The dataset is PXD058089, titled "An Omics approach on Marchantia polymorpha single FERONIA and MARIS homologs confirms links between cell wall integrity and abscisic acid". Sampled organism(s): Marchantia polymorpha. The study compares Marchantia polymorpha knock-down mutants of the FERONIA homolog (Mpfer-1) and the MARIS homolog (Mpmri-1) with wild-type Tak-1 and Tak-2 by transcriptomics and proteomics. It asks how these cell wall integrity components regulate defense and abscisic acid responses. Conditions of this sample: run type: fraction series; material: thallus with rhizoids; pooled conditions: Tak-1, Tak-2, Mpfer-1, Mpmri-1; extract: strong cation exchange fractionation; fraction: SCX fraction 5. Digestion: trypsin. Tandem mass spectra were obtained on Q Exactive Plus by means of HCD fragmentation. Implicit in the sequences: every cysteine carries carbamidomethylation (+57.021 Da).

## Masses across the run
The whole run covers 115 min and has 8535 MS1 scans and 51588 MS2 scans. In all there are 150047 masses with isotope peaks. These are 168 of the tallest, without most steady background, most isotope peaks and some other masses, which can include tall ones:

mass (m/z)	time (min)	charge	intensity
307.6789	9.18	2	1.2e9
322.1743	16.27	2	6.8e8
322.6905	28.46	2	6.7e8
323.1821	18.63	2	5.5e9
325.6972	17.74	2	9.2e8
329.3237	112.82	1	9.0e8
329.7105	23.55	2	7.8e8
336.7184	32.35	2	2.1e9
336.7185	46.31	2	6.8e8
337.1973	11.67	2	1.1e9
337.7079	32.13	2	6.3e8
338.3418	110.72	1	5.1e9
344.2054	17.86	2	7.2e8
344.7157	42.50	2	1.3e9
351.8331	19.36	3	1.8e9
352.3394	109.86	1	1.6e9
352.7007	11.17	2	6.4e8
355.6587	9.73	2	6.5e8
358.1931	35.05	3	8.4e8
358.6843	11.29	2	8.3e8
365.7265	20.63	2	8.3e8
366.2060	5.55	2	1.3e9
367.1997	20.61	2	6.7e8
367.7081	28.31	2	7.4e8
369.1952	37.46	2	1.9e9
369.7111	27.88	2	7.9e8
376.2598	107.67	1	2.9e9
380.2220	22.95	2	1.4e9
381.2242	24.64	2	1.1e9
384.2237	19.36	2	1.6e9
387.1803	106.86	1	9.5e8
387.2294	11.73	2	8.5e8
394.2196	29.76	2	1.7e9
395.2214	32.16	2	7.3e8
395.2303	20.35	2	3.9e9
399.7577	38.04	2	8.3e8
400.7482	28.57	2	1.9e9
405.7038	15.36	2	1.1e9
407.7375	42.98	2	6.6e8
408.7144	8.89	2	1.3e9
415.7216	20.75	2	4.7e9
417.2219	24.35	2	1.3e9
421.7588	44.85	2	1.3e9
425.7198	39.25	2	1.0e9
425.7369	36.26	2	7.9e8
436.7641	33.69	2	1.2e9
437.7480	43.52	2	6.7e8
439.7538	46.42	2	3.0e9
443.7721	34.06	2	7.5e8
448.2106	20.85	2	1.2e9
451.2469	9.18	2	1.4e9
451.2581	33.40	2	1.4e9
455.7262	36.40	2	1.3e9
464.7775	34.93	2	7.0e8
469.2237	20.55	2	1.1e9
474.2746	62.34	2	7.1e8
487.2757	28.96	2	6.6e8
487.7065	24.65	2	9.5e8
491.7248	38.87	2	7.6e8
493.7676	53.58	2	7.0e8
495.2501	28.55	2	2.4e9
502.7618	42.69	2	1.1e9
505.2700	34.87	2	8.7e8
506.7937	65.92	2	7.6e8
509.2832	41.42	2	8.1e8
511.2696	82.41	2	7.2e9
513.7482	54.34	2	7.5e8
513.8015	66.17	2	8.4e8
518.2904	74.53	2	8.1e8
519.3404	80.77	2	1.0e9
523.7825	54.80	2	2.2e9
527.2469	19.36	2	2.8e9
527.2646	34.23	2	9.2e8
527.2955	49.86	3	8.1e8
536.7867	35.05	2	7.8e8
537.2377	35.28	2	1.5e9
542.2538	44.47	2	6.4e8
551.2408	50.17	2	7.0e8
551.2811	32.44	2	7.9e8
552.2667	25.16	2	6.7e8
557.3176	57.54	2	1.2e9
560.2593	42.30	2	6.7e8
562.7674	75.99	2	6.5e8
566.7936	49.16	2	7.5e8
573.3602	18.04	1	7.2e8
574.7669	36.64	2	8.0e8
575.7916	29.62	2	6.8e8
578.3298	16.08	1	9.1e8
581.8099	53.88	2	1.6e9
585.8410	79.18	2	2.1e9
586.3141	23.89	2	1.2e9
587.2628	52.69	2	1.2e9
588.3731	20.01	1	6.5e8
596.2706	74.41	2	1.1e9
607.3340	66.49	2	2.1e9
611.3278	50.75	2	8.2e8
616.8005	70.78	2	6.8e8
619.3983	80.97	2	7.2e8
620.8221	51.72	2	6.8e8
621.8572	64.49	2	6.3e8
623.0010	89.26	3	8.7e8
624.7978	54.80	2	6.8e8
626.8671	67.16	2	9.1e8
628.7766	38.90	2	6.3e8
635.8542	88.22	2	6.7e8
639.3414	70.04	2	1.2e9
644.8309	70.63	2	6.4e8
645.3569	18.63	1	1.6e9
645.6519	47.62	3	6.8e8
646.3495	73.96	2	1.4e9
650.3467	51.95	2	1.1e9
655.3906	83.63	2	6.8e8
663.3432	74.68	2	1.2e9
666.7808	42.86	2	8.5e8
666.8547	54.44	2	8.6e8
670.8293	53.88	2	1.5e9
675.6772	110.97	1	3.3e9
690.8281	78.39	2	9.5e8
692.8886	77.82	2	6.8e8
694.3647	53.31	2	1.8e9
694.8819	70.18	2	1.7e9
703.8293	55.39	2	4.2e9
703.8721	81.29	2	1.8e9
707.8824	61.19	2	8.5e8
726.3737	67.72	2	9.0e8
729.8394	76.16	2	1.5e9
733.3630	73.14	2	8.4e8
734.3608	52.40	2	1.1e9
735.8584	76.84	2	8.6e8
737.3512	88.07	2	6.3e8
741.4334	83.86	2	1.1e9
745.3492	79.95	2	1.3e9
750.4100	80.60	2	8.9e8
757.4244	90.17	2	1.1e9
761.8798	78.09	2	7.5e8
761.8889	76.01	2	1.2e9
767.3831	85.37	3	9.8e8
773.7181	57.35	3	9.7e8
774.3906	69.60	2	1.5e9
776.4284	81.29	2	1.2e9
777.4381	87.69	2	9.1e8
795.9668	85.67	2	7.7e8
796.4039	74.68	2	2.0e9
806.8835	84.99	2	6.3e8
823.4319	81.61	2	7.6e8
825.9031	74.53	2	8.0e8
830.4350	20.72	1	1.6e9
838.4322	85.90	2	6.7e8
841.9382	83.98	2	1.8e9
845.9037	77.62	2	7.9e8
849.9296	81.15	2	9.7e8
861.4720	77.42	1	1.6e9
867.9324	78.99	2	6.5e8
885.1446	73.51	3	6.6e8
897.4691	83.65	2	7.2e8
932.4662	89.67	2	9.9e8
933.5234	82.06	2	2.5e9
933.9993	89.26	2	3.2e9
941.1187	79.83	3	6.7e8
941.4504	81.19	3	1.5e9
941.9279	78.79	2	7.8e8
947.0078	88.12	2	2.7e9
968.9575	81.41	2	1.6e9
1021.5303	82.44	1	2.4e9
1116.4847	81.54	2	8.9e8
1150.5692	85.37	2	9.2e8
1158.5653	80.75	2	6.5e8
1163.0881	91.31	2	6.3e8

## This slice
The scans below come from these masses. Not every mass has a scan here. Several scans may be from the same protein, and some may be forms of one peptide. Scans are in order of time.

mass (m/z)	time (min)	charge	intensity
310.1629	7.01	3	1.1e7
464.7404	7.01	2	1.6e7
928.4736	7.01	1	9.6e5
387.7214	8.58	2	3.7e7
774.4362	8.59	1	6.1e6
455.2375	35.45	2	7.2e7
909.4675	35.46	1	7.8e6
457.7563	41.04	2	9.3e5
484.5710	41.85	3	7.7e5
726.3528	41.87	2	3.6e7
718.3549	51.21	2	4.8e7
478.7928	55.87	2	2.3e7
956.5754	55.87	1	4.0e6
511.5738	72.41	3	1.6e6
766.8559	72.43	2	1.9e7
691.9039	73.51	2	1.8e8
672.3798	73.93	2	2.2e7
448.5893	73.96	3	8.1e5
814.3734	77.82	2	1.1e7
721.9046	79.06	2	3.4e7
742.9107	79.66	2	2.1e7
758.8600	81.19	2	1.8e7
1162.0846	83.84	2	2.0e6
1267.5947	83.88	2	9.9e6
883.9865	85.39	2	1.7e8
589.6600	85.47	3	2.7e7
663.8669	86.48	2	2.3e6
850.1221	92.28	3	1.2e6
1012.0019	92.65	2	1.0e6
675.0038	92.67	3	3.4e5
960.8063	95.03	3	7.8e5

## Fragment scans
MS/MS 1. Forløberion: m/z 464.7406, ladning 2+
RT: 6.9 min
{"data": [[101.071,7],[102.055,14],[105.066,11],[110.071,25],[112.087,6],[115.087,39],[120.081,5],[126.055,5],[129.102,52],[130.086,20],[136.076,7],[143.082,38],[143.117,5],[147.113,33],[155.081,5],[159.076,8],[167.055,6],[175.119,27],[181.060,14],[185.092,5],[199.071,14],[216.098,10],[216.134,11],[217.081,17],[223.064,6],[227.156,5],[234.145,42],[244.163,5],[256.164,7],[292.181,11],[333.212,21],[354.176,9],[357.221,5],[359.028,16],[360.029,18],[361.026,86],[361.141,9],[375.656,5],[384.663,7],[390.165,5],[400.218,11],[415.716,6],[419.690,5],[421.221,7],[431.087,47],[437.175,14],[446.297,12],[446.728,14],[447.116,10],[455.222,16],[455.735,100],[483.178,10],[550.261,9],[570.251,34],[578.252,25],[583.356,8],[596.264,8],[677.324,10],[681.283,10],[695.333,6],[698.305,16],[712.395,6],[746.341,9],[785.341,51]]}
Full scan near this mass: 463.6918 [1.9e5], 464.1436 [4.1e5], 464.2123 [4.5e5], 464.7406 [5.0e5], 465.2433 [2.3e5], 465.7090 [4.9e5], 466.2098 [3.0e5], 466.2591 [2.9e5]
Peak labels:
147.11 → y1
234.15 → y2
333.21 → y3
446.30 → y4
583.36 → y5
292.18 → y5 2+
712.40 → y6
400.22 → y7 2+
217.08 → b2
483.18 → b4
596.26 → b5
695.33 → b6
129.10 → y1-H2O
130.09 → y1-NH3
216.13 → y2-H2O
199.07 → b2-H2O
578.25 → b5-H2O
677.32 → b6-H2O
102.06 → a1
455.74 → precursor-H2O 2+
110.07 → imm H
Peptide candidates: {"ESEHIVSK": "99%"}
Protein: peptidylprolyl isomerase (AXG93_1468s1000, A0A176W5K0)

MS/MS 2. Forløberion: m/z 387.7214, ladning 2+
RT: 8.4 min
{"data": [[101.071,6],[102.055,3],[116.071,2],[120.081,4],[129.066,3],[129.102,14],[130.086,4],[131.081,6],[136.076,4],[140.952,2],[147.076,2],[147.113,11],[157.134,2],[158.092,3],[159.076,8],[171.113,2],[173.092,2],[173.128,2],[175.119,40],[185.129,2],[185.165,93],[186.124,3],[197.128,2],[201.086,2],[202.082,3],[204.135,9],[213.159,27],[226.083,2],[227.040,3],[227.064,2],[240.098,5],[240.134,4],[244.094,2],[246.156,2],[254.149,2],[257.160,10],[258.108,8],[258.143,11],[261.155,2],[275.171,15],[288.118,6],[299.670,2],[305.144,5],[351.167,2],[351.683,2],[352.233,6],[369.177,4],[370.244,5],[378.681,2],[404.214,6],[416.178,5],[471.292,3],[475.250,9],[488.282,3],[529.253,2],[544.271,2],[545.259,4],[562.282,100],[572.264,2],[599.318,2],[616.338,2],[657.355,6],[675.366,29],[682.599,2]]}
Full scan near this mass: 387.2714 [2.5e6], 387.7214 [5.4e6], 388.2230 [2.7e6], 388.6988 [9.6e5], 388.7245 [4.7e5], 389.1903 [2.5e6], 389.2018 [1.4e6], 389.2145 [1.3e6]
Peak labels:
147.11 → y1
275.17 → y2
404.21 → y3
475.25 → y4
562.28 → y5
675.37 → y6
213.16 → b2
129.10 → y1-H2O
130.09 → y1-NH3
257.16 → y2-H2O
258.14 → y2-NH3
544.27 → y5-H2O
545.26 → y5-NH3
657.36 → y6-H2O
185.17 → a2
131.08 → int SA-CO
159.08 → int SA
173.09 → int AE-CO
201.09 → int AE
240.10 → int EQ-H2O
258.11 → int EQ
288.12 → int SAE
416.18 → int SAEQ
101.07 → imm Q
102.06 → imm E
Peptide candidates: {"VLSAEQK": "99%"}
Protein: peptidylprolyl isomerase (AXG93_1468s1000, A0A176W5K0)

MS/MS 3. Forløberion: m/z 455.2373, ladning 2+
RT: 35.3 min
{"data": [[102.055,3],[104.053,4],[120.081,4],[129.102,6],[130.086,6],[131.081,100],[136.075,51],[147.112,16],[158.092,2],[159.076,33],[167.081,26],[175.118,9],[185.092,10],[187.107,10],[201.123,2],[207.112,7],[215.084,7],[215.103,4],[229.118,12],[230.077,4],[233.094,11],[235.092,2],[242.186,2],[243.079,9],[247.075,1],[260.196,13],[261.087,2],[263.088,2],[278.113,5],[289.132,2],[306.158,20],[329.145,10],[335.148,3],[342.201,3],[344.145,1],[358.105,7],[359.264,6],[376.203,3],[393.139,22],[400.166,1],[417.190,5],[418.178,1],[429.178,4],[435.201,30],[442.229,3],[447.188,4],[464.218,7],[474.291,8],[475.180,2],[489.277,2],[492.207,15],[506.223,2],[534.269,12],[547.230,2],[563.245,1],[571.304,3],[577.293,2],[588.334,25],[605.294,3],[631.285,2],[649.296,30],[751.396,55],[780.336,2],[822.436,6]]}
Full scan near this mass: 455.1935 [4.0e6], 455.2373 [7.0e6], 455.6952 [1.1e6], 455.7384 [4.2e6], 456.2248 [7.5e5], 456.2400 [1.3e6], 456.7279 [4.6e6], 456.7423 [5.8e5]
Peak labels:
147.11 → y1
260.20 → y2
359.26 → y3
474.29 → y4
588.33 → y5
751.40 → y6
376.20 → y6 2+
822.44 → y7
159.08 → b2
129.10 → y1-H2O
130.09 → y1-NH3
242.19 → y2-H2O
571.30 → y5-NH3
131.08 → a2
187.11 → int DV-CO
215.10 → int DV
230.08 → int ND
278.11 → int YN
329.15 → int NDV
393.14 → int YND
442.23 → int NDVI
492.21 → int YNDV
136.08 → imm Y
Peptide candidates: {"SAYNDVIK": "99%"}
Protein: peptidylprolyl isomerase (AXG93_1468s1000, A0A176W5K0)

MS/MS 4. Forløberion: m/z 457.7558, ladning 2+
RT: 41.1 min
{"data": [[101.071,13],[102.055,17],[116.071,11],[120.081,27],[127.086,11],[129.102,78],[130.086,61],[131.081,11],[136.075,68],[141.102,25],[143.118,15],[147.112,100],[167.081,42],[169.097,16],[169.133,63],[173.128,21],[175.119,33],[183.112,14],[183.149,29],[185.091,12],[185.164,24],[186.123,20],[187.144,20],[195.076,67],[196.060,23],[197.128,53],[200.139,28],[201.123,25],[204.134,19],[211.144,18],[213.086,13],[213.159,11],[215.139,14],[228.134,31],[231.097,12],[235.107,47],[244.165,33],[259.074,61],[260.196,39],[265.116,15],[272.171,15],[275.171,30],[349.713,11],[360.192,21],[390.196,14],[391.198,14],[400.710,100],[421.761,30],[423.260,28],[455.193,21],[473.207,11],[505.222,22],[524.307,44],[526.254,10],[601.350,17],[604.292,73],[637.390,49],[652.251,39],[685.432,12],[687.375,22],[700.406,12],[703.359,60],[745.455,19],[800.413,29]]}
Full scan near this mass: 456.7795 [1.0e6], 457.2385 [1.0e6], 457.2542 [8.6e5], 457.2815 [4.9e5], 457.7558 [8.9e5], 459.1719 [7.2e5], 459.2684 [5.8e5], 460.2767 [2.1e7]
Peak labels:
147.11 → y1
204.13 → y2
275.17 → y3
390.20 → y4
505.22 → y5
604.29 → y6
703.36 → y7
800.41 → y8
400.71 → y8 2+
211.14 → b2
524.31 → b5
129.10 → y1-H2O
130.09 → y1-NH3
186.12 → y2-H2O
183.15 → a2
Peptide candidates: {"LPVVDDAGK isolated at M+1": "99%"}
Protein: CBS domain-containing protein (AXG93_961s1140, A0A176VRD4)

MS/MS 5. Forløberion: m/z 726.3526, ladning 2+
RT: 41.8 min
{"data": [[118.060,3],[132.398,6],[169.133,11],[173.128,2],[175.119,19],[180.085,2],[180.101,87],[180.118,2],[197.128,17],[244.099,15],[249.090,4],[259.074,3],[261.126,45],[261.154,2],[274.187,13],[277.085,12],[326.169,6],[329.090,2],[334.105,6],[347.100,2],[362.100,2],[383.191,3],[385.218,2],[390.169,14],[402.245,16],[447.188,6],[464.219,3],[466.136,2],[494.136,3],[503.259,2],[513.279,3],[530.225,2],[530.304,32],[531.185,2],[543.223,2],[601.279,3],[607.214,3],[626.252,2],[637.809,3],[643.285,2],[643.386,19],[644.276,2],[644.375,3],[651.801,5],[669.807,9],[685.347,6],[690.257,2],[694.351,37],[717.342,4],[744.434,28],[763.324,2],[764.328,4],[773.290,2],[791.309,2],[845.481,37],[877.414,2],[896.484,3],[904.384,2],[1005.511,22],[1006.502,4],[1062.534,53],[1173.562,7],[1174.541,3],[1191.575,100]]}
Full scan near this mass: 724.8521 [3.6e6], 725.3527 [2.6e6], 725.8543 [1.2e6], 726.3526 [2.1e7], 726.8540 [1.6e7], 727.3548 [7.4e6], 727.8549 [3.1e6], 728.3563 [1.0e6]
Peak labels:
175.12 → y1
274.19 → y2
402.25 → y3
530.30 → y4
643.39 → y5
744.43 → y6
845.48 → y7
1005.51 → y8
503.26 → y8 2+
1062.53 → y9
1191.58 → y10
669.81 → y11 2+
261.13 → b2
390.17 → b3
447.19 → b4
607.21 → b5
385.22 → y3-NH3
513.28 → y4-NH3
1173.56 → y10-H2O
1174.54 → y10-NH3
637.81 → y11-CH4SO 2+
197.13 → b2-CH4SO
326.17 → b3-CH4SO
383.19 → b4-CH4SO
543.22 → b5-CH4SO
690.26 → b6-H2O
791.31 → b7-H2O
904.38 → b8-H2O
694.35 → precursor-CH4SO 2+
717.34 → precursor-H2O 2+
249.09 → int M[Oxidation]E-CO
259.07 → int M[Oxidation]E-H2O
277.09 → int M[Oxidation]E
329.09 → int EGC-H2O
334.11 → int M[Oxidation]EG
347.10 → int EGC
494.14 → int M[Oxidation]EGC
Peptide candidates: {"LM[Oxidation]EGCTTIQQVR": "99%"}
Protein: peptidylprolyl isomerase (AXG93_1468s1000, A0A176W5K0)

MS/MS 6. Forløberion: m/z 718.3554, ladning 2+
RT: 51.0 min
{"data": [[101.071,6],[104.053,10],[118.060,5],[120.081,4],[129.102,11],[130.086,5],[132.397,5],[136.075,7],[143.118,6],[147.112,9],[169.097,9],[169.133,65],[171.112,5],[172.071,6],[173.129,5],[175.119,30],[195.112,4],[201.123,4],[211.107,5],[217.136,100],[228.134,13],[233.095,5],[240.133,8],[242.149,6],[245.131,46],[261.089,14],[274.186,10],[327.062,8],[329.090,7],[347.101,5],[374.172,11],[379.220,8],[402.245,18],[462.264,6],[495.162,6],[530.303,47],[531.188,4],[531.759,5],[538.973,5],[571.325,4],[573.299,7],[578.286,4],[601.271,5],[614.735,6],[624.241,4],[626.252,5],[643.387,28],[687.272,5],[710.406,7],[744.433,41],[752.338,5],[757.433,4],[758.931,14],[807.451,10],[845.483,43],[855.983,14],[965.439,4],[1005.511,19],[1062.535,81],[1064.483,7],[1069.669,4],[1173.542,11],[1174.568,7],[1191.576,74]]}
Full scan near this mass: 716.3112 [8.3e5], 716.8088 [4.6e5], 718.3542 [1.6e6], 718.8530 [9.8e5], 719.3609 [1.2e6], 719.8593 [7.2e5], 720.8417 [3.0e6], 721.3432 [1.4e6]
Relative to scan 5, this peptide measures about 15.99 Da lighter. The peaks in common include that scan's y3, y4, y5, y6, y7, y8, y9 and y10. Moved by the same mass: that scan's b2 to 245.13, b3 to 374.17.
Peak labels:
175.12 → y1
274.19 → y2
402.25 → y3
530.30 → y4
643.39 → y5
744.43 → y6
845.48 → y7
1005.51 → y8
1062.54 → y9
1191.58 → y10
245.13 → b2
374.17 → b3
217.14 → a2
228.13 → int QV
233.10 → int ME-CO
242.15 → int IQ
261.09 → int ME
329.09 → int EGC-H2O
347.10 → int EGC
101.07 → imm Q
104.05 → imm M
Peptide candidates: {"LMEGCTTIQQVR": "99%"}
Protein: peptidylprolyl isomerase (AXG93_1468s1000, A0A176W5K0)

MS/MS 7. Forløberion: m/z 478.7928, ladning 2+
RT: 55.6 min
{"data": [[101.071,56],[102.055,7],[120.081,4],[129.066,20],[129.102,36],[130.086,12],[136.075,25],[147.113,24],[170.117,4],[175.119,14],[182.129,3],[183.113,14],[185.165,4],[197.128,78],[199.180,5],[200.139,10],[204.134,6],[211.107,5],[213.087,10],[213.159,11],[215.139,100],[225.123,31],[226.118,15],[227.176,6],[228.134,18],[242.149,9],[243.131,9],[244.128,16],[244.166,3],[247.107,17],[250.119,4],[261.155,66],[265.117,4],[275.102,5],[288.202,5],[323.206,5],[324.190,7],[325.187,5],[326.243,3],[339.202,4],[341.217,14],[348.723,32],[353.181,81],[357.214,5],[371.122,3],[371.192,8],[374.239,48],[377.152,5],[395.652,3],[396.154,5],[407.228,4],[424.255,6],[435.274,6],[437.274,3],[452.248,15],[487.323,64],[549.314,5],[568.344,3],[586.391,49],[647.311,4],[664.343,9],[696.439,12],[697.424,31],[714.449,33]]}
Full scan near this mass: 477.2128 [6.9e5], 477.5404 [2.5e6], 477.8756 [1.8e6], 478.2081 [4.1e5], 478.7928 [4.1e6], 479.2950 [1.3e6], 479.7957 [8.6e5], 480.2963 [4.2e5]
Peak labels:
147.11 → y1
261.16 → y2
374.24 → y3
487.32 → y4
244.17 → y4 2+
586.39 → y5
714.45 → y6
243.13 → b2
371.19 → b3
129.10 → y1-H2O
130.09 → y1-NH3
244.13 → y2-NH3
357.21 → y3-NH3
697.42 → y6-NH3
225.12 → b2-H2O
353.18 → b3-H2O
452.25 → b4-H2O
102.06 → a1
215.14 → a2
185.17 → int VL-CO
199.18 → int LL-CO
200.14 → int QV-CO
213.16 → int VL
227.18 → int LL
228.13 → int QV
242.15 → int IQ
326.24 → int VLL
341.22 → int IQV
101.07 → imm Q
Peptide candidates: {"EIQVLLNK": "99%"}
Protein: CBS domain-containing protein (AXG93_961s1140, A0A176VRD4)

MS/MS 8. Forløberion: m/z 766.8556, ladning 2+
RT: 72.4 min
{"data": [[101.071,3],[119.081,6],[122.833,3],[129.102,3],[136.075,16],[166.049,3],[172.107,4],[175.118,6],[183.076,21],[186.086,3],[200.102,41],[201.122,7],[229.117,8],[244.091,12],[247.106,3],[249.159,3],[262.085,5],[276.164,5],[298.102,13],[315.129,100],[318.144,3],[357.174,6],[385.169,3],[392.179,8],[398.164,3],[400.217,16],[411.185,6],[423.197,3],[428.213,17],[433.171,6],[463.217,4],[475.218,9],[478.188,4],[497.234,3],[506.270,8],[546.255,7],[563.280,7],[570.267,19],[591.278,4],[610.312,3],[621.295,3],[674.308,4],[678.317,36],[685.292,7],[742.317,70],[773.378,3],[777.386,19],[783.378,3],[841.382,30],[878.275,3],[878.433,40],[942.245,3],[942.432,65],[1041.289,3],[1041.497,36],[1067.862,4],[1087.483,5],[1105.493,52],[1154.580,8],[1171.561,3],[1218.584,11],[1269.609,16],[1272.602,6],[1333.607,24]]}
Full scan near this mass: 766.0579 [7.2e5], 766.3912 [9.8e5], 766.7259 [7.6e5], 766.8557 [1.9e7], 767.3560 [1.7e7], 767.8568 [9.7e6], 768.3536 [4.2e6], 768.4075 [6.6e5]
Peak labels:
175.12 → y1
276.16 → y2
423.20 → y3
570.27 → y4
685.29 → y5
742.32 → y6
841.38 → y7
942.43 → y8
1105.49 → y9
1218.58 → y10
1333.61 → y11
200.10 → b2
315.13 → b3
428.21 → b4
591.28 → b5
506.27 → y4-CH4SO
621.30 → y5-CH4SO
678.32 → y6-CH4SO
777.39 → y7-CH4SO
878.43 → y8-CH4SO
1041.50 → y9-CH4SO
1087.48 → y9-H2O
1154.58 → y10-CH4SO
1269.61 → y11-CH4SO
183.08 → b2-NH3
298.10 → b3-NH3
411.19 → b4-NH3
674.31 → b6-H2O
773.38 → b7-H2O
172.11 → a2
400.22 → a4
563.28 → a5
201.12 → int TV
229.12 → int DL
244.09 → int QD
357.17 → int QDL
392.18 → int DLY
101.07 → imm Q
136.08 → imm Y
Peptide candidates: {"AQDLYTVGDFM[Oxidation]TR": "99%"}
Protein: CBS domain-containing protein (AXG93_961s1140, A0A176VRD4)

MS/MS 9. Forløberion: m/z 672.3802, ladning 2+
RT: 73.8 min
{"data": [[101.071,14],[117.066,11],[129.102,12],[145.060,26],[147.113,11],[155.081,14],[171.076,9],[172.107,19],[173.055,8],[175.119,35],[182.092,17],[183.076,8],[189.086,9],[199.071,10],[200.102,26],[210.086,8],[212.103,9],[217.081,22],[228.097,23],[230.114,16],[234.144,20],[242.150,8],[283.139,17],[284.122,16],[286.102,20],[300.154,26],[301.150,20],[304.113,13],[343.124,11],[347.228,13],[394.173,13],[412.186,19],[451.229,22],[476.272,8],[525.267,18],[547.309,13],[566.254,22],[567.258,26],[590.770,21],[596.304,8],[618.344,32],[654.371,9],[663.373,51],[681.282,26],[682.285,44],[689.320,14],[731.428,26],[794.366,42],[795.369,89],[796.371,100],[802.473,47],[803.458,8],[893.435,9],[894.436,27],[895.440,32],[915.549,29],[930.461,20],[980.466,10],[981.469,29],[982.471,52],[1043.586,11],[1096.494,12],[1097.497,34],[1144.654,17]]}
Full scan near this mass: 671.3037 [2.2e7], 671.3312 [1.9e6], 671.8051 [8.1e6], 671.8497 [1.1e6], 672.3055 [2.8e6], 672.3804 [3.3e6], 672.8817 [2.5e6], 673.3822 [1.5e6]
Peak labels:
147.11 → y1
234.14 → y2
347.23 → y3
476.27 → y4
547.31 → y5
618.34 → y6
731.43 → y7
802.47 → y8
915.55 → y9
1144.65 → y11
200.10 → b2
301.15 → b3
129.10 → y1-H2O
182.09 → b2-H2O
183.08 → b2-NH3
283.14 → b3-H2O
284.12 → b3-NH3
412.19 → b4-NH3
525.27 → b5-NH3
596.30 → b6-NH3
101.07 → a1
172.11 → a2
663.37 → precursor-H2O 2+
Peptide candidates: {"QATQLAIAAELSK": "99%"}
Protein: peptidylprolyl isomerase (AXG93_1468s1000, A0A176W5K0)
Likely also present: GSTDSVLDDFER, charge 2, m/z 670.80; its peaks: b2 145.06, y1 175.12, y3 451.23, y4 566.25, y5 681.28, y6 794.37, y7 893.44, y8 980.47

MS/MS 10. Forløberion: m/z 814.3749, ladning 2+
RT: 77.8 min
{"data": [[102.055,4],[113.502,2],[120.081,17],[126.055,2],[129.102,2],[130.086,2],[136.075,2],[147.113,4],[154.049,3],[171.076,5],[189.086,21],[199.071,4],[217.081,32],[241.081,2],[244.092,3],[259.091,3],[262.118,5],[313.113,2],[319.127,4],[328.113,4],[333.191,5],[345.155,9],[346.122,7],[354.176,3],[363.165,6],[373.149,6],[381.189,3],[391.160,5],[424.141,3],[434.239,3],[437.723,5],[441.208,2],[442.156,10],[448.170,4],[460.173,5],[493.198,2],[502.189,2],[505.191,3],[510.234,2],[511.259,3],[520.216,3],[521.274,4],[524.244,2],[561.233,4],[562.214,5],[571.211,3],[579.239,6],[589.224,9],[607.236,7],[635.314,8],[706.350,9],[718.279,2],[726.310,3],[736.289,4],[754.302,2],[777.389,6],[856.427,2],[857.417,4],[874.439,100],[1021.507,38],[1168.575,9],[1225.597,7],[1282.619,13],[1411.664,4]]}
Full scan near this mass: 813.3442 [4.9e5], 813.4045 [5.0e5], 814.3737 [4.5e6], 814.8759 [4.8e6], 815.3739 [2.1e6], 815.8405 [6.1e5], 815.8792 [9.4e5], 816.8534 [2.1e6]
Peak labels:
147.11 → y1
333.19 → y2
434.24 → y3
521.27 → y4
635.31 → y5
706.35 → y6
777.39 → y7
874.44 → y8
437.72 → y8 2+
1021.51 → y9
511.26 → y9 2+
1168.58 → y10
1225.60 → y11
1282.62 → y12
1411.66 → y13
217.08 → b2
346.12 → b3
607.24 → b6
754.30 → b7
129.10 → y1-H2O
130.09 → y1-NH3
856.43 → y8-H2O
857.42 → y8-NH3
199.07 → b2-H2O
328.11 → b3-H2O
442.16 → b5-H2O
589.22 → b6-H2O
736.29 → b7-H2O
189.09 → a2
579.24 → a6
726.31 → a7
241.08 → int EE-H2O
244.09 → int EGG
259.09 → int EE
262.12 → int GGF
354.18 → int PAAN
391.16 → int EGGF
441.21 → int PAANS
102.06 → imm E
120.08 → imm F
Peptide candidates: {"SEEGGFFPAANSTWK": "99%"}
Protein: CBS domain-containing protein (AXG93_961s1140, A0A176VRD4)

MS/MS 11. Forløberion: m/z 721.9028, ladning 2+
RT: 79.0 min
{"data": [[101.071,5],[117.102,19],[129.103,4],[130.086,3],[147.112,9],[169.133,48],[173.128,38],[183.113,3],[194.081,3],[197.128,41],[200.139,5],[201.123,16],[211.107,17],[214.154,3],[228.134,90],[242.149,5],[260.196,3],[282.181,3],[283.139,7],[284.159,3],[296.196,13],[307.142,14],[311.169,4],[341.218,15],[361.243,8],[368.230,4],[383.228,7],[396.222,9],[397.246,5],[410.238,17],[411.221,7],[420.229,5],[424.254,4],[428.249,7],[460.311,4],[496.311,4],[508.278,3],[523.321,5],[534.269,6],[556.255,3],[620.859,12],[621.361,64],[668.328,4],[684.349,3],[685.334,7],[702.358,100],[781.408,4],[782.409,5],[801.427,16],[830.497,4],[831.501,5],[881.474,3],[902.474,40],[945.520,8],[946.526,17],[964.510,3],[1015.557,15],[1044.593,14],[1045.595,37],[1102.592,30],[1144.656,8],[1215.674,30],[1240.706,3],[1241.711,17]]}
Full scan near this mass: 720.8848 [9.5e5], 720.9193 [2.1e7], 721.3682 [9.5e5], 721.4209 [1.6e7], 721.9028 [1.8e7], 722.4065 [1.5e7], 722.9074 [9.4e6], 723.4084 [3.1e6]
Peak labels:
147.11 → y1
307.14 → y2
420.23 → y3
534.27 → y4
702.36 → y6
801.43 → y7
902.47 → y8
1015.56 → y9
508.28 → y9 2+
1102.59 → y10
1215.67 → y11
228.13 → b2
341.22 → b3
428.25 → b4
129.10 → y1-H2O
130.09 → y1-NH3
685.33 → y6-NH3
211.11 → b2-NH3
410.24 → b4-H2O
411.22 → b4-NH3
523.32 → b5-H2O
200.14 → a2
169.13 → int VP-CO
197.13 → int VP
214.15 → int QL-CO
242.15 → int QL
283.14 → int PAN
396.22 → int PANI
556.26 → int PANIC
101.07 → imm Q
Peptide candidates: {"VQLSITVPANICK": "99%"}
Protein: peptidylprolyl isomerase (AXG93_1468s1000, A0A176W5K0)
Likely also present: TVPVVDQEIVTLK, charge 2, m/z 720.92; its peaks: b2 201.12, y2 260.20, y3 361.24, b4 397.25, y4 460.31, b5 496.31, y7 830.50, y8 945.52, y9 1044.59, y11 1240.71

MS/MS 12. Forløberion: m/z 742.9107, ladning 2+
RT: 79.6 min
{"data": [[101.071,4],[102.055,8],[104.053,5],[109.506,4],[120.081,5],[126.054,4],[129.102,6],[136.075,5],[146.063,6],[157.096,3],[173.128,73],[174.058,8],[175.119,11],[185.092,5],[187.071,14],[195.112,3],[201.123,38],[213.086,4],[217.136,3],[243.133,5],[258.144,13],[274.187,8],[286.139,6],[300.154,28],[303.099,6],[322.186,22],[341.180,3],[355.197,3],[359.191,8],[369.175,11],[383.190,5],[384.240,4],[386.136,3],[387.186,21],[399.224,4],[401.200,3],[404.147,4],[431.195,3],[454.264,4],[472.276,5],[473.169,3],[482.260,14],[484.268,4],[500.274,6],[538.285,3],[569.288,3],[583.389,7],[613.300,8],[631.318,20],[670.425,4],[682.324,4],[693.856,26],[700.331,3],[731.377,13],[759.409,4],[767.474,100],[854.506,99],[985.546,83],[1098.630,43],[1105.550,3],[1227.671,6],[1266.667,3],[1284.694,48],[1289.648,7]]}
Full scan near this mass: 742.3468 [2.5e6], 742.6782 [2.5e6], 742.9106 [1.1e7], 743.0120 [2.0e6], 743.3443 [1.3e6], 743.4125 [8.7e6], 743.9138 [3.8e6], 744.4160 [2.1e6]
Peak labels:
175.12 → y1
274.19 → y2
583.39 → y5
670.43 → y6
767.47 → y7
384.24 → y7 2+
854.51 → y8
985.55 → y9
1098.63 → y10
1227.67 → y11
1284.69 → y12
201.12 → b2
258.14 → b3
387.19 → b4
500.27 → b5
484.27 → y9-H2O 2+
369.18 → b4-H2O
482.26 → b5-H2O
613.30 → b6-H2O
700.33 → b7-H2O
173.13 → a2
359.19 → a4
472.28 → a5
129.10 → int VG-CO
157.10 → int VG
185.09 → int SP
187.07 → int GE
243.13 → int EL
286.14 → int VGE
300.15 → int GEL
399.22 → int VGEL
431.20 → int GELM
102.06 → imm E
104.05 → imm M
Peptide candidates: {"TVGELMSPSPLVVR": "99%"}
Protein: CBS domain-containing protein (AXG93_961s1140, A0A176VRD4)

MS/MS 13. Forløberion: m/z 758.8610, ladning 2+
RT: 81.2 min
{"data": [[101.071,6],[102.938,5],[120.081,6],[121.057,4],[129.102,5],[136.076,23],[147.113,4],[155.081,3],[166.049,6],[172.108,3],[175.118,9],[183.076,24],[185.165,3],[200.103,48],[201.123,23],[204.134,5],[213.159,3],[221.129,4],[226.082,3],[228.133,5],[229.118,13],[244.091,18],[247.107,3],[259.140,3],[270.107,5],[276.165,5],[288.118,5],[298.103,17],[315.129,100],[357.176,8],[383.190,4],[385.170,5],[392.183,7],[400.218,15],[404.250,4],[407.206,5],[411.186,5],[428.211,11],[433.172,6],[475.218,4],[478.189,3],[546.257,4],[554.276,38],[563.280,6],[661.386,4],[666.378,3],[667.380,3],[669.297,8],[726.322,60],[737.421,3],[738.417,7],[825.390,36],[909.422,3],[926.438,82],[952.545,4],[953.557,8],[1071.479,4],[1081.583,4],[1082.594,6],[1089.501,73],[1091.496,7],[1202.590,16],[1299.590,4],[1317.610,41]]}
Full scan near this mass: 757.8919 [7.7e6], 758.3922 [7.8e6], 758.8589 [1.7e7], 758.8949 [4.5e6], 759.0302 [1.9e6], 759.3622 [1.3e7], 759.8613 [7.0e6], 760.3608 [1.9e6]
Against scan 8, the neutral mass is about 15.99 Da lighter. Shared peaks include that scan's b2, b3, b4, y1 and y2. Moved by the same mass: scan 8's y3 to 407.21, y4 to 554.28, y5 to 669.30, y6 to 726.32, y7 to 825.39.
Peak labels:
175.12 → y1
276.17 → y2
407.21 → y3
554.28 → y4
669.30 → y5
726.32 → y6
825.39 → y7
926.44 → y8
1089.50 → y9
1202.59 → y10
1317.61 → y11
200.10 → b2
315.13 → b3
428.21 → b4
259.14 → y2-NH3
1299.59 → y11-H2O
183.08 → b2-NH3
298.10 → b3-NH3
411.19 → b4-NH3
172.11 → a2
400.22 → a4
201.12 → int TV
229.12 → int DL
244.09 → int QD
357.18 → int QDL
392.18 → int DLY
101.07 → imm Q
120.08 → imm F
136.08 → imm Y
Peptide candidates: {"AQDLYTVGDFMTR": "99%"}
Protein: CBS domain-containing protein (AXG93_961s1140, A0A176VRD4)

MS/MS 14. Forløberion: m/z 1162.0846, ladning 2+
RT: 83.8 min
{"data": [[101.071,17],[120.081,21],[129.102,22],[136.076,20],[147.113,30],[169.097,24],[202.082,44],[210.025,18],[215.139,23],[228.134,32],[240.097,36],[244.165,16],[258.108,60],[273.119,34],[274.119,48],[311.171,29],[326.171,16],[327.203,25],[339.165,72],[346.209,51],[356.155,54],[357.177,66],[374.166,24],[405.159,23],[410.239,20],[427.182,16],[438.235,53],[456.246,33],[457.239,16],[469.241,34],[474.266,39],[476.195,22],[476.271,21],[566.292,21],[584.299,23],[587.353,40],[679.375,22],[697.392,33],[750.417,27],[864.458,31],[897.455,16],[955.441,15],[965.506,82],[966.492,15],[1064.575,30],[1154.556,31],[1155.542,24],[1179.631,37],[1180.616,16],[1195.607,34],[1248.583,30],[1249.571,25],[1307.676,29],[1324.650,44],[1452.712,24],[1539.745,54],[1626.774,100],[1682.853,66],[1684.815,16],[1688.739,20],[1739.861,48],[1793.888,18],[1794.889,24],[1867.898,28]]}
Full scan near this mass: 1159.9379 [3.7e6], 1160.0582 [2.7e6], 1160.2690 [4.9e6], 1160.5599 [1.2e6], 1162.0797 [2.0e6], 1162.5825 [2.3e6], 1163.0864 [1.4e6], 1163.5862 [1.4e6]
Peak labels:
147.11 → y1
346.21 → y3
474.27 → y4
587.35 → y5
750.42 → y6
864.46 → y7
965.51 → y8
1064.58 → y9
1195.61 → y10
1324.65 → y11
1452.71 → y12
1539.75 → y13
1626.77 → y14
1739.86 → y15
1867.90 → y16
258.11 → b2
357.18 → b3
456.25 → b4
584.30 → b5
697.39 → b6
129.10 → y1-H2O
457.24 → y4-NH3
240.10 → b2-H2O
339.17 → b3-H2O
438.24 → b4-H2O
566.29 → b5-H2O
679.38 → b6-H2O
228.13 → int QV
327.20 → int QVV
101.07 → imm Q
136.08 → imm Y
Peptide candidates: {"EQVVQLSSQEMVTNYLQAQK": "99%"}
Protein: peptidylprolyl isomerase (AXG93_1468s1000, A0A176W5K0)

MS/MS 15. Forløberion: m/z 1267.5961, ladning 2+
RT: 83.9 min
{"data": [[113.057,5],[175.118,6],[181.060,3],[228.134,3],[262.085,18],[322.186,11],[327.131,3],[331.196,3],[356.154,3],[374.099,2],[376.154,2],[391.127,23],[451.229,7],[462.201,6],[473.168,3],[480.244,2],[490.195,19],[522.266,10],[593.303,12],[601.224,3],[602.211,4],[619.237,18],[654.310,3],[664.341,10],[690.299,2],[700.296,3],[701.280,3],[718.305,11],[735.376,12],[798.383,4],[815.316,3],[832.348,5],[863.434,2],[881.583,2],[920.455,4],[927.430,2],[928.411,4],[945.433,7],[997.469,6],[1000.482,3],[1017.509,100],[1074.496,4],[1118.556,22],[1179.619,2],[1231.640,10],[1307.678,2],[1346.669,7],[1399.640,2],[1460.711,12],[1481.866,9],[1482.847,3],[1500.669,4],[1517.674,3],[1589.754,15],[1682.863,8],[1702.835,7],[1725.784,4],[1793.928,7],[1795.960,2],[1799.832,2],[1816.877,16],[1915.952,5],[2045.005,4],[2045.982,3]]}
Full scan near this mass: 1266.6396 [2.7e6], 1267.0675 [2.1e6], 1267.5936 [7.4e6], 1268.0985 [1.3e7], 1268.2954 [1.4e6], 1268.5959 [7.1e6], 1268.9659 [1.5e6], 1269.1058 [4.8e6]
Peak labels:
175.12 → y1
322.19 → y2
451.23 → y3
522.27 → y4
593.30 → y5
664.34 → y6
735.38 → y7
863.43 → y8
920.46 → y9
1017.51 → y10
1118.56 → y11
1231.64 → y12
1346.67 → y13
1460.71 → y14
1589.75 → y15
1702.84 → y16
1816.88 → y17
1915.95 → y18
2045.01 → y19
262.09 → b2
391.13 → b3
490.20 → b4
619.24 → b5
718.31 → b6
832.35 → b7
945.43 → b8
1517.67 → b13
1000.48 → y10-NH3
327.13 → b3-CH4SO
374.10 → b3-NH3
473.17 → b4-NH3
601.22 → b5-H2O
602.21 → b5-NH3
654.31 → b6-CH4SO
700.30 → b6-H2O
701.28 → b6-NH3
815.32 → b7-NH3
927.43 → b8-H2O
928.41 → b8-NH3
462.20 → a4
228.13 → int NL
376.15 → int M[Oxidation]EV
Peptide candidates: {"NM[Oxidation]EVEVNLENDLTPGQAAAAEFR": "99%"}
Protein: peptidylprolyl isomerase (AXG93_1468s1000, A0A176W5K0)

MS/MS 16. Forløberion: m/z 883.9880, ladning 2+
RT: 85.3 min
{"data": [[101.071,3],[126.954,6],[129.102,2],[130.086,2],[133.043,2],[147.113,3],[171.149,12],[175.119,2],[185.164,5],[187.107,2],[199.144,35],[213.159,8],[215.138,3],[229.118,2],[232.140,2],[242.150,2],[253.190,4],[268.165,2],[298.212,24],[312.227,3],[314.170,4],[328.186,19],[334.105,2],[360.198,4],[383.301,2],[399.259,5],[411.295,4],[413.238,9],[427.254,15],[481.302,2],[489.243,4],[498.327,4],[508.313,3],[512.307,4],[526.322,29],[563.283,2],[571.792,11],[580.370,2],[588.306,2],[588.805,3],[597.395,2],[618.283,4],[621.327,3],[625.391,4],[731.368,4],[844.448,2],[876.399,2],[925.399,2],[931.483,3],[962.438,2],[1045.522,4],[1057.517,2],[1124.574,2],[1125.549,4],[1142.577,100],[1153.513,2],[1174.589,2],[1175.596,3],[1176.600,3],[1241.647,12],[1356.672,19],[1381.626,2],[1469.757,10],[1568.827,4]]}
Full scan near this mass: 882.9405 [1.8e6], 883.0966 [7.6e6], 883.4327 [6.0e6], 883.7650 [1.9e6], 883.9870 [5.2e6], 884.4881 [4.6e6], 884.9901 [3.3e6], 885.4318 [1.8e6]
Peak labels:
175.12 → y1
232.14 → y2
360.20 → y3
489.24 → y4
618.28 → y5
731.37 → y6
844.45 → y7
931.48 → y8
1045.52 → y9
1142.58 → y10
571.79 → y10 2+
1241.65 → y11
621.33 → y11 2+
1356.67 → y12
1469.76 → y13
1568.83 → y14
199.14 → b2
298.21 → b3
411.30 → b4
526.32 → b5
625.39 → b6
1124.57 → y10-H2O
1125.55 → y10-NH3
563.28 → y10-NH3 2+
508.31 → b5-H2O
171.15 → a2
383.30 → a4
498.33 → a5
597.40 → a6
185.16 → int VL-CO
213.16 → int VL
229.12 → int LD
312.23 → int VVL
328.19 → int VLD
427.25 → int VVLD
101.07 → imm Q
Peptide candidates: {"VVVLDVPNSLLEEQGR": "99%"}
Protein: peptidylprolyl isomerase (AXG93_1468s1000, A0A176W5K0)

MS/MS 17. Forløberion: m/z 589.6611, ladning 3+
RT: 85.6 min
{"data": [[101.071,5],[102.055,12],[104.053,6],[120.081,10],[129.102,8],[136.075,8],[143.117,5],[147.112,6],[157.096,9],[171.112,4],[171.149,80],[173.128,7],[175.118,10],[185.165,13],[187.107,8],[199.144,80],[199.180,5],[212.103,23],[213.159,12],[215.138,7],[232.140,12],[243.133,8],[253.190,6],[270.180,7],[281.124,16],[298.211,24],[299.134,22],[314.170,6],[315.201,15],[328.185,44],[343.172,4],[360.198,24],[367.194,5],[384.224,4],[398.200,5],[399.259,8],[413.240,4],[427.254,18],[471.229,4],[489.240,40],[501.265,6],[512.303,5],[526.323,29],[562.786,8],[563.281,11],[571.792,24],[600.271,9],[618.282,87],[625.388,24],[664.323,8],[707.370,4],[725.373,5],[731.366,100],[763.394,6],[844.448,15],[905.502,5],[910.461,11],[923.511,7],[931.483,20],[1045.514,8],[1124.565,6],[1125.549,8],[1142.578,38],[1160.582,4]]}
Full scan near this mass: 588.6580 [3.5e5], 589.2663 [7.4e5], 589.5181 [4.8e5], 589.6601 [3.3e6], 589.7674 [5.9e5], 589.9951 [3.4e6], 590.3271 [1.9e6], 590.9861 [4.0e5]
The same neutral mass as scan 16, at another charge and at about the same time. Recurring here: scan 16's y3, y4, y5, y6, y7, y8, y10 and y10 2+.
Peak labels:
175.12 → y1
232.14 → y2
360.20 → y3
489.24 → y4
618.28 → y5
731.37 → y6
844.45 → y7
931.48 → y8
1142.58 → y10
571.79 → y10 2+
199.14 → b2
298.21 → b3
526.32 → b5
625.39 → b6
923.51 → b9
343.17 → y3-NH3
471.23 → y4-H2O
600.27 → y5-H2O
1124.57 → y10-H2O
1125.55 → y10-NH3
562.79 → y10-H2O 2+
563.28 → y10-NH3 2+
905.50 → b9-H2O
171.15 → a2
185.17 → int VL-CO
212.10 → int PN
213.16 → int VL
215.14 → int LE-CO
243.13 → int LE
281.12 → int PNS-H2O
299.13 → int PNS
328.19 → int VLD
398.20 → int VPNS
427.25 → int VVLD
101.07 → imm Q
102.06 → imm E
Peptide candidates: {"VVVLDVPNSLLEEQGR": "99%"}
Protein: peptidylprolyl isomerase (AXG93_1468s1000, A0A176W5K0)

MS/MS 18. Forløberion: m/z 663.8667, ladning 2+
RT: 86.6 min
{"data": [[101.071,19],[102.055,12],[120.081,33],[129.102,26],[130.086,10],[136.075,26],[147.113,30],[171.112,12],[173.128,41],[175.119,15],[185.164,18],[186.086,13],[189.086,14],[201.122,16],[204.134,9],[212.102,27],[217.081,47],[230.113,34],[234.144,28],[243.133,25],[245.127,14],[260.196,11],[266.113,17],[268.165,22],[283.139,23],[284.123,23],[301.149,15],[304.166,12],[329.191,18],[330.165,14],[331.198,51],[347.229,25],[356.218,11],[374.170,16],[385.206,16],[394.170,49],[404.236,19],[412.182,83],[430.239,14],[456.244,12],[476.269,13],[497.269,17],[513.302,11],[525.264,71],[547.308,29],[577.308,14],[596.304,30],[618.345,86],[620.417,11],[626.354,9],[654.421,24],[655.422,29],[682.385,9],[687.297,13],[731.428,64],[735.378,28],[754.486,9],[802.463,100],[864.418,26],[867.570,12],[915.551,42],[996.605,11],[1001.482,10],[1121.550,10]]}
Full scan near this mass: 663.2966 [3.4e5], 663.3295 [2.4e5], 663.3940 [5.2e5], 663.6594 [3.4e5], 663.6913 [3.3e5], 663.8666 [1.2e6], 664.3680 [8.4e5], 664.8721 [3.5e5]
Against scan 9, this peptide measures about 17.03 Da lighter. Shared peaks include that scan's y2, y3, y4, y5, y6, y7, y8 and y9. Shifted by that mass: scan 9's b3 to 284.12.
Peak labels:
147.11 → y1
234.14 → y2
347.23 → y3
476.27 → y4
547.31 → y5
618.35 → y6
731.43 → y7
802.46 → y8
915.55 → y9
284.12 → b3
412.18 → b4
525.26 → b5
596.30 → b6
129.10 → y1-H2O
130.09 → y1-NH3
513.30 → y10-H2O 2+
266.11 → b3-H2O
394.17 → b4-H2O
497.27 → a5
173.13 → int LS-CO
201.12 → int LS
212.10 → int TQ-H2O
230.11 → int TQ
243.13 → int EL
283.14 → int ATQ-H2O
301.15 → int ATQ
330.17 → int ELS
385.21 → int IAAE
101.07 → imm Q
102.06 → imm E
Peptide candidates: {"[Gln->pyro-Glu]-QATQLAIAAELSK": "99%"}
Protein: peptidylprolyl isomerase (AXG93_1468s1000, A0A176W5K0)

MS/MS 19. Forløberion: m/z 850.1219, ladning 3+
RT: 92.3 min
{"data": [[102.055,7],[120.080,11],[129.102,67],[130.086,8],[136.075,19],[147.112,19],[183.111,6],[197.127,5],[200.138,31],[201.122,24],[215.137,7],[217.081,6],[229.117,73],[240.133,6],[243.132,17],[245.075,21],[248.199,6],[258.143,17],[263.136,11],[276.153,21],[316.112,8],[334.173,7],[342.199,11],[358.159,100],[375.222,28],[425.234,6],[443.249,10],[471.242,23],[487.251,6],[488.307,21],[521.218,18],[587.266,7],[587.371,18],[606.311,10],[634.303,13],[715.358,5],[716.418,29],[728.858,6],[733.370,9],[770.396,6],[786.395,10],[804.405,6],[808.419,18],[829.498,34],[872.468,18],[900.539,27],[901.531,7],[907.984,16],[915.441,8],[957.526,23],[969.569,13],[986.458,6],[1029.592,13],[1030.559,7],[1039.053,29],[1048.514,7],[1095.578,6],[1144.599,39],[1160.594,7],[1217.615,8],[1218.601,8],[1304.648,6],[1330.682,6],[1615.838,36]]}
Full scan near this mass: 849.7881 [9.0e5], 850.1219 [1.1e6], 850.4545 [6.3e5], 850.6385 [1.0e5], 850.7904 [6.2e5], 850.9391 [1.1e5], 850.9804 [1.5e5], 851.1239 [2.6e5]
Peak labels:
147.11 → y1
276.15 → y2
375.22 → y3
488.31 → y4
587.37 → y5
716.42 → y6
829.50 → y7
900.54 → y8
1029.59 → y9
1144.60 → y10
1330.68 → y12
1615.84 → y15
808.42 → y15 2+
872.47 → y16 2+
907.98 → y17 2+
957.53 → y18 2+
1039.05 → y19 2+
1095.58 → y20 2+
1217.62 → y22 2+
229.12 → b2
358.16 → b3
471.24 → b4
634.30 → b5
733.37 → b6
804.41 → b7
1304.65 → b12
129.10 → y1-H2O
130.09 → y1-NH3
258.14 → y2-H2O
715.36 → b6-H2O
786.40 → b7-H2O
201.12 → a2
443.25 → a4
606.31 → a5
200.14 → int AK
215.14 → int EL-CO
217.08 → int DE-CO
243.13 → int EL
245.08 → int DE
263.14 → int YV
316.11 → int DEA
334.17 → int YVA
342.20 → int LEV
521.22 → int DELY
587.27 → int PSTSVD
102.06 → imm E
136.08 → imm Y
Peptide candidates: {"LDELYVAKPSTSVDEALEVLVEK isolated at M+1": "99%"}
Protein: CBS domain-containing protein (AXG93_961s1140, A0A176VRD4)

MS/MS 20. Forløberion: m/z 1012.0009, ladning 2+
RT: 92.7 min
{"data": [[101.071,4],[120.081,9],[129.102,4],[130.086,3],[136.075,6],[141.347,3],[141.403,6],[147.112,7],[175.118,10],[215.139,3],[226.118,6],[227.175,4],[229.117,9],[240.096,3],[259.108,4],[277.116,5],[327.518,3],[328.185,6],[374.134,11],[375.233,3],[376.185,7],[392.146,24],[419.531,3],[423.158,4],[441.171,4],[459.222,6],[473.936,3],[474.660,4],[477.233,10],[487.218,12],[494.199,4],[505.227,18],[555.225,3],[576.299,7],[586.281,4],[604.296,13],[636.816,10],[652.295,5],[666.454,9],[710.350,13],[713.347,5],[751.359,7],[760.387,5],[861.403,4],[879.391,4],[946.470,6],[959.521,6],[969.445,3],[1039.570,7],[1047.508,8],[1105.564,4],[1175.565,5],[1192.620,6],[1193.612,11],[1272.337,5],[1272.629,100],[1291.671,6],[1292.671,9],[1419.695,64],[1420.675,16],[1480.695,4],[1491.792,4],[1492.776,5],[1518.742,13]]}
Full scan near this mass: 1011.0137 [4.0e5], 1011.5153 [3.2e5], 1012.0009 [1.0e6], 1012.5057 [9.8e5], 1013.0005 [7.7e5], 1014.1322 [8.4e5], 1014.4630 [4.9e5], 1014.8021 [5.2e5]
Peak labels:
175.12 → y1
375.23 → y3
760.39 → y6
946.47 → y7
1047.51 → y8
1175.57 → y9
1272.63 → y10
636.82 → y10 2+
1419.70 → y11
710.35 → y11 2+
1518.74 → y12
277.12 → b2
392.15 → b3
505.23 → b4
604.30 → b5
751.36 → b6
259.11 → b2-H2O
374.13 → b3-H2O
487.22 → b4-H2O
586.28 → b5-H2O
477.23 → a4
576.30 → a5
226.12 → int PQ
229.12 → int DL
328.19 → int DLV
376.19 → int FDL
101.07 → imm Q
120.08 → imm F
Peptide candidates: {"EFDLVFPQTWQQESLR": "99%"}
Protein: peptidylprolyl isomerase (AXG93_1468s1000, A0A176W5K0)

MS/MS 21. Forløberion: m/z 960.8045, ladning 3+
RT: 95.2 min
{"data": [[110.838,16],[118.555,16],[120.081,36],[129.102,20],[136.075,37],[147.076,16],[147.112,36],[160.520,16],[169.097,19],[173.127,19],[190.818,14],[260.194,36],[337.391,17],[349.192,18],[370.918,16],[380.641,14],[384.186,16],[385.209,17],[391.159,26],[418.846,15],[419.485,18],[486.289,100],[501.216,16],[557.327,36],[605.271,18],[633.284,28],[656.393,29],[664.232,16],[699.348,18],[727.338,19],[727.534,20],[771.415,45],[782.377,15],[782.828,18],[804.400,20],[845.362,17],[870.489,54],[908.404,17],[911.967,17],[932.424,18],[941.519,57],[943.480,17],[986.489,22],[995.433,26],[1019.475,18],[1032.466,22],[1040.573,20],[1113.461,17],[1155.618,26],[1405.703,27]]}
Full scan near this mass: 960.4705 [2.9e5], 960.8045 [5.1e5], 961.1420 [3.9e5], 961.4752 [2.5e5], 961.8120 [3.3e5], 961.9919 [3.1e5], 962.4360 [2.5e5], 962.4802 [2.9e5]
Peak labels:
147.11 → y1
260.19 → y2
486.29 → y4
557.33 → y5
656.39 → y6
771.42 → y7
870.49 → y8
941.52 → y9
1155.62 → y11
1405.70 → y13
986.49 → y19 2+
391.16 → b3
633.28 → b5
908.40 → b8
995.43 → b9
129.10 → y1-H2O
169.10 → int AP
120.08 → imm F
136.08 → imm Y
Peptide candidates: {"FQDLEAGFSPDGPLSYDVAVDVAPEIK isolated at M+1": "99%"}
Protein: peptidylprolyl isomerase (AXG93_1468s1000, A0A176W5K0)

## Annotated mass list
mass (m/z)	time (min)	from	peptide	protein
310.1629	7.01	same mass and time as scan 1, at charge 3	ESEHIVSK	peptidylprolyl isomerase (A0A176W5K0)
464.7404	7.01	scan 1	ESEHIVSK	peptidylprolyl isomerase (A0A176W5K0)
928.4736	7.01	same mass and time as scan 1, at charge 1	ESEHIVSK	peptidylprolyl isomerase (A0A176W5K0)
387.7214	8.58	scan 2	VLSAEQK	peptidylprolyl isomerase (A0A176W5K0)
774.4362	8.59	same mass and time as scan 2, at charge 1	VLSAEQK	peptidylprolyl isomerase (A0A176W5K0)
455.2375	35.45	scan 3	SAYNDVIK	peptidylprolyl isomerase (A0A176W5K0)
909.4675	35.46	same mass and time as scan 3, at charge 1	SAYNDVIK	peptidylprolyl isomerase (A0A176W5K0)
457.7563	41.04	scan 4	LPVVDDAGK isolated at M+1	CBS domain-containing protein (A0A176VRD4)
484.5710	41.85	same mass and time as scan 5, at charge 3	LM[Oxidation]EGCTTIQQVR	peptidylprolyl isomerase (A0A176W5K0)
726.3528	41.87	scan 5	LM[Oxidation]EGCTTIQQVR	peptidylprolyl isomerase (A0A176W5K0)
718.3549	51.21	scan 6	LMEGCTTIQQVR	peptidylprolyl isomerase (A0A176W5K0)
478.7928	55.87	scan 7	EIQVLLNK	CBS domain-containing protein (A0A176VRD4)
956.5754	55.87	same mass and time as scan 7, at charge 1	EIQVLLNK	CBS domain-containing protein (A0A176VRD4)
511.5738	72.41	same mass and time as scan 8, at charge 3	AQDLYTVGDFM[Oxidation]TR	CBS domain-containing protein (A0A176VRD4)
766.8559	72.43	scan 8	AQDLYTVGDFM[Oxidation]TR	CBS domain-containing protein (A0A176VRD4)
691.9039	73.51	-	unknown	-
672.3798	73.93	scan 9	QATQLAIAAELSK	peptidylprolyl isomerase (A0A176W5K0)
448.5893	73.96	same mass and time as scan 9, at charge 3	QATQLAIAAELSK	peptidylprolyl isomerase (A0A176W5K0)
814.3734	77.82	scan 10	SEEGGFFPAANSTWK	CBS domain-containing protein (A0A176VRD4)
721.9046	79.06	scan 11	VQLSITVPANICK	peptidylprolyl isomerase (A0A176W5K0)
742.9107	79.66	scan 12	TVGELMSPSPLVVR	CBS domain-containing protein (A0A176VRD4)
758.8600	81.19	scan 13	AQDLYTVGDFMTR	CBS domain-containing protein (A0A176VRD4)
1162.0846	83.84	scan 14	EQVVQLSSQEMVTNYLQAQK	peptidylprolyl isomerase (A0A176W5K0)
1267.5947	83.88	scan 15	NM[Oxidation]EVEVNLENDLTPGQAAAAEFR	peptidylprolyl isomerase (A0A176W5K0)
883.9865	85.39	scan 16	VVVLDVPNSLLEEQGR	peptidylprolyl isomerase (A0A176W5K0)
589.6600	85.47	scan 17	VVVLDVPNSLLEEQGR	peptidylprolyl isomerase (A0A176W5K0)
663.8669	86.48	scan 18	[Gln->pyro-Glu]-QATQLAIAAELSK	peptidylprolyl isomerase (A0A176W5K0)
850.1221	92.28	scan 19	LDELYVAKPSTSVDEALEVLVEK isolated at M+1	CBS domain-containing protein (A0A176VRD4)
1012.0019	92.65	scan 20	EFDLVFPQTWQQESLR	peptidylprolyl isomerase (A0A176W5K0)
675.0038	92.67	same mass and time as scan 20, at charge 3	EFDLVFPQTWQQESLR	peptidylprolyl isomerase (A0A176W5K0)
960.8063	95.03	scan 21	FQDLEAGFSPDGPLSYDVAVDVAPEIK isolated at M+1	peptidylprolyl isomerase (A0A176W5K0)

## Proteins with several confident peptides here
- Scans 1, 2, 3, 5, 6, 9, 11, 14, 15, 16, 17, 18, 20 and 21: 11 peptides of peptidylprolyl isomerase (AXG93_1468s1000, A0A176W5K0). These scans cover residues 106-126, 184-218, 227-249, 291-297, 335-350, 379-390, 407-435 and 454-473 of its 557 residues.
- Scans 4, 7, 8, 10, 12, 13 and 19: 6 peptides of CBS domain-containing protein (AXG93_961s1140, A0A176VRD4). These scans cover residues 93-128, 162-176, 180-187, 192-205 and 225-233 of its 265 residues.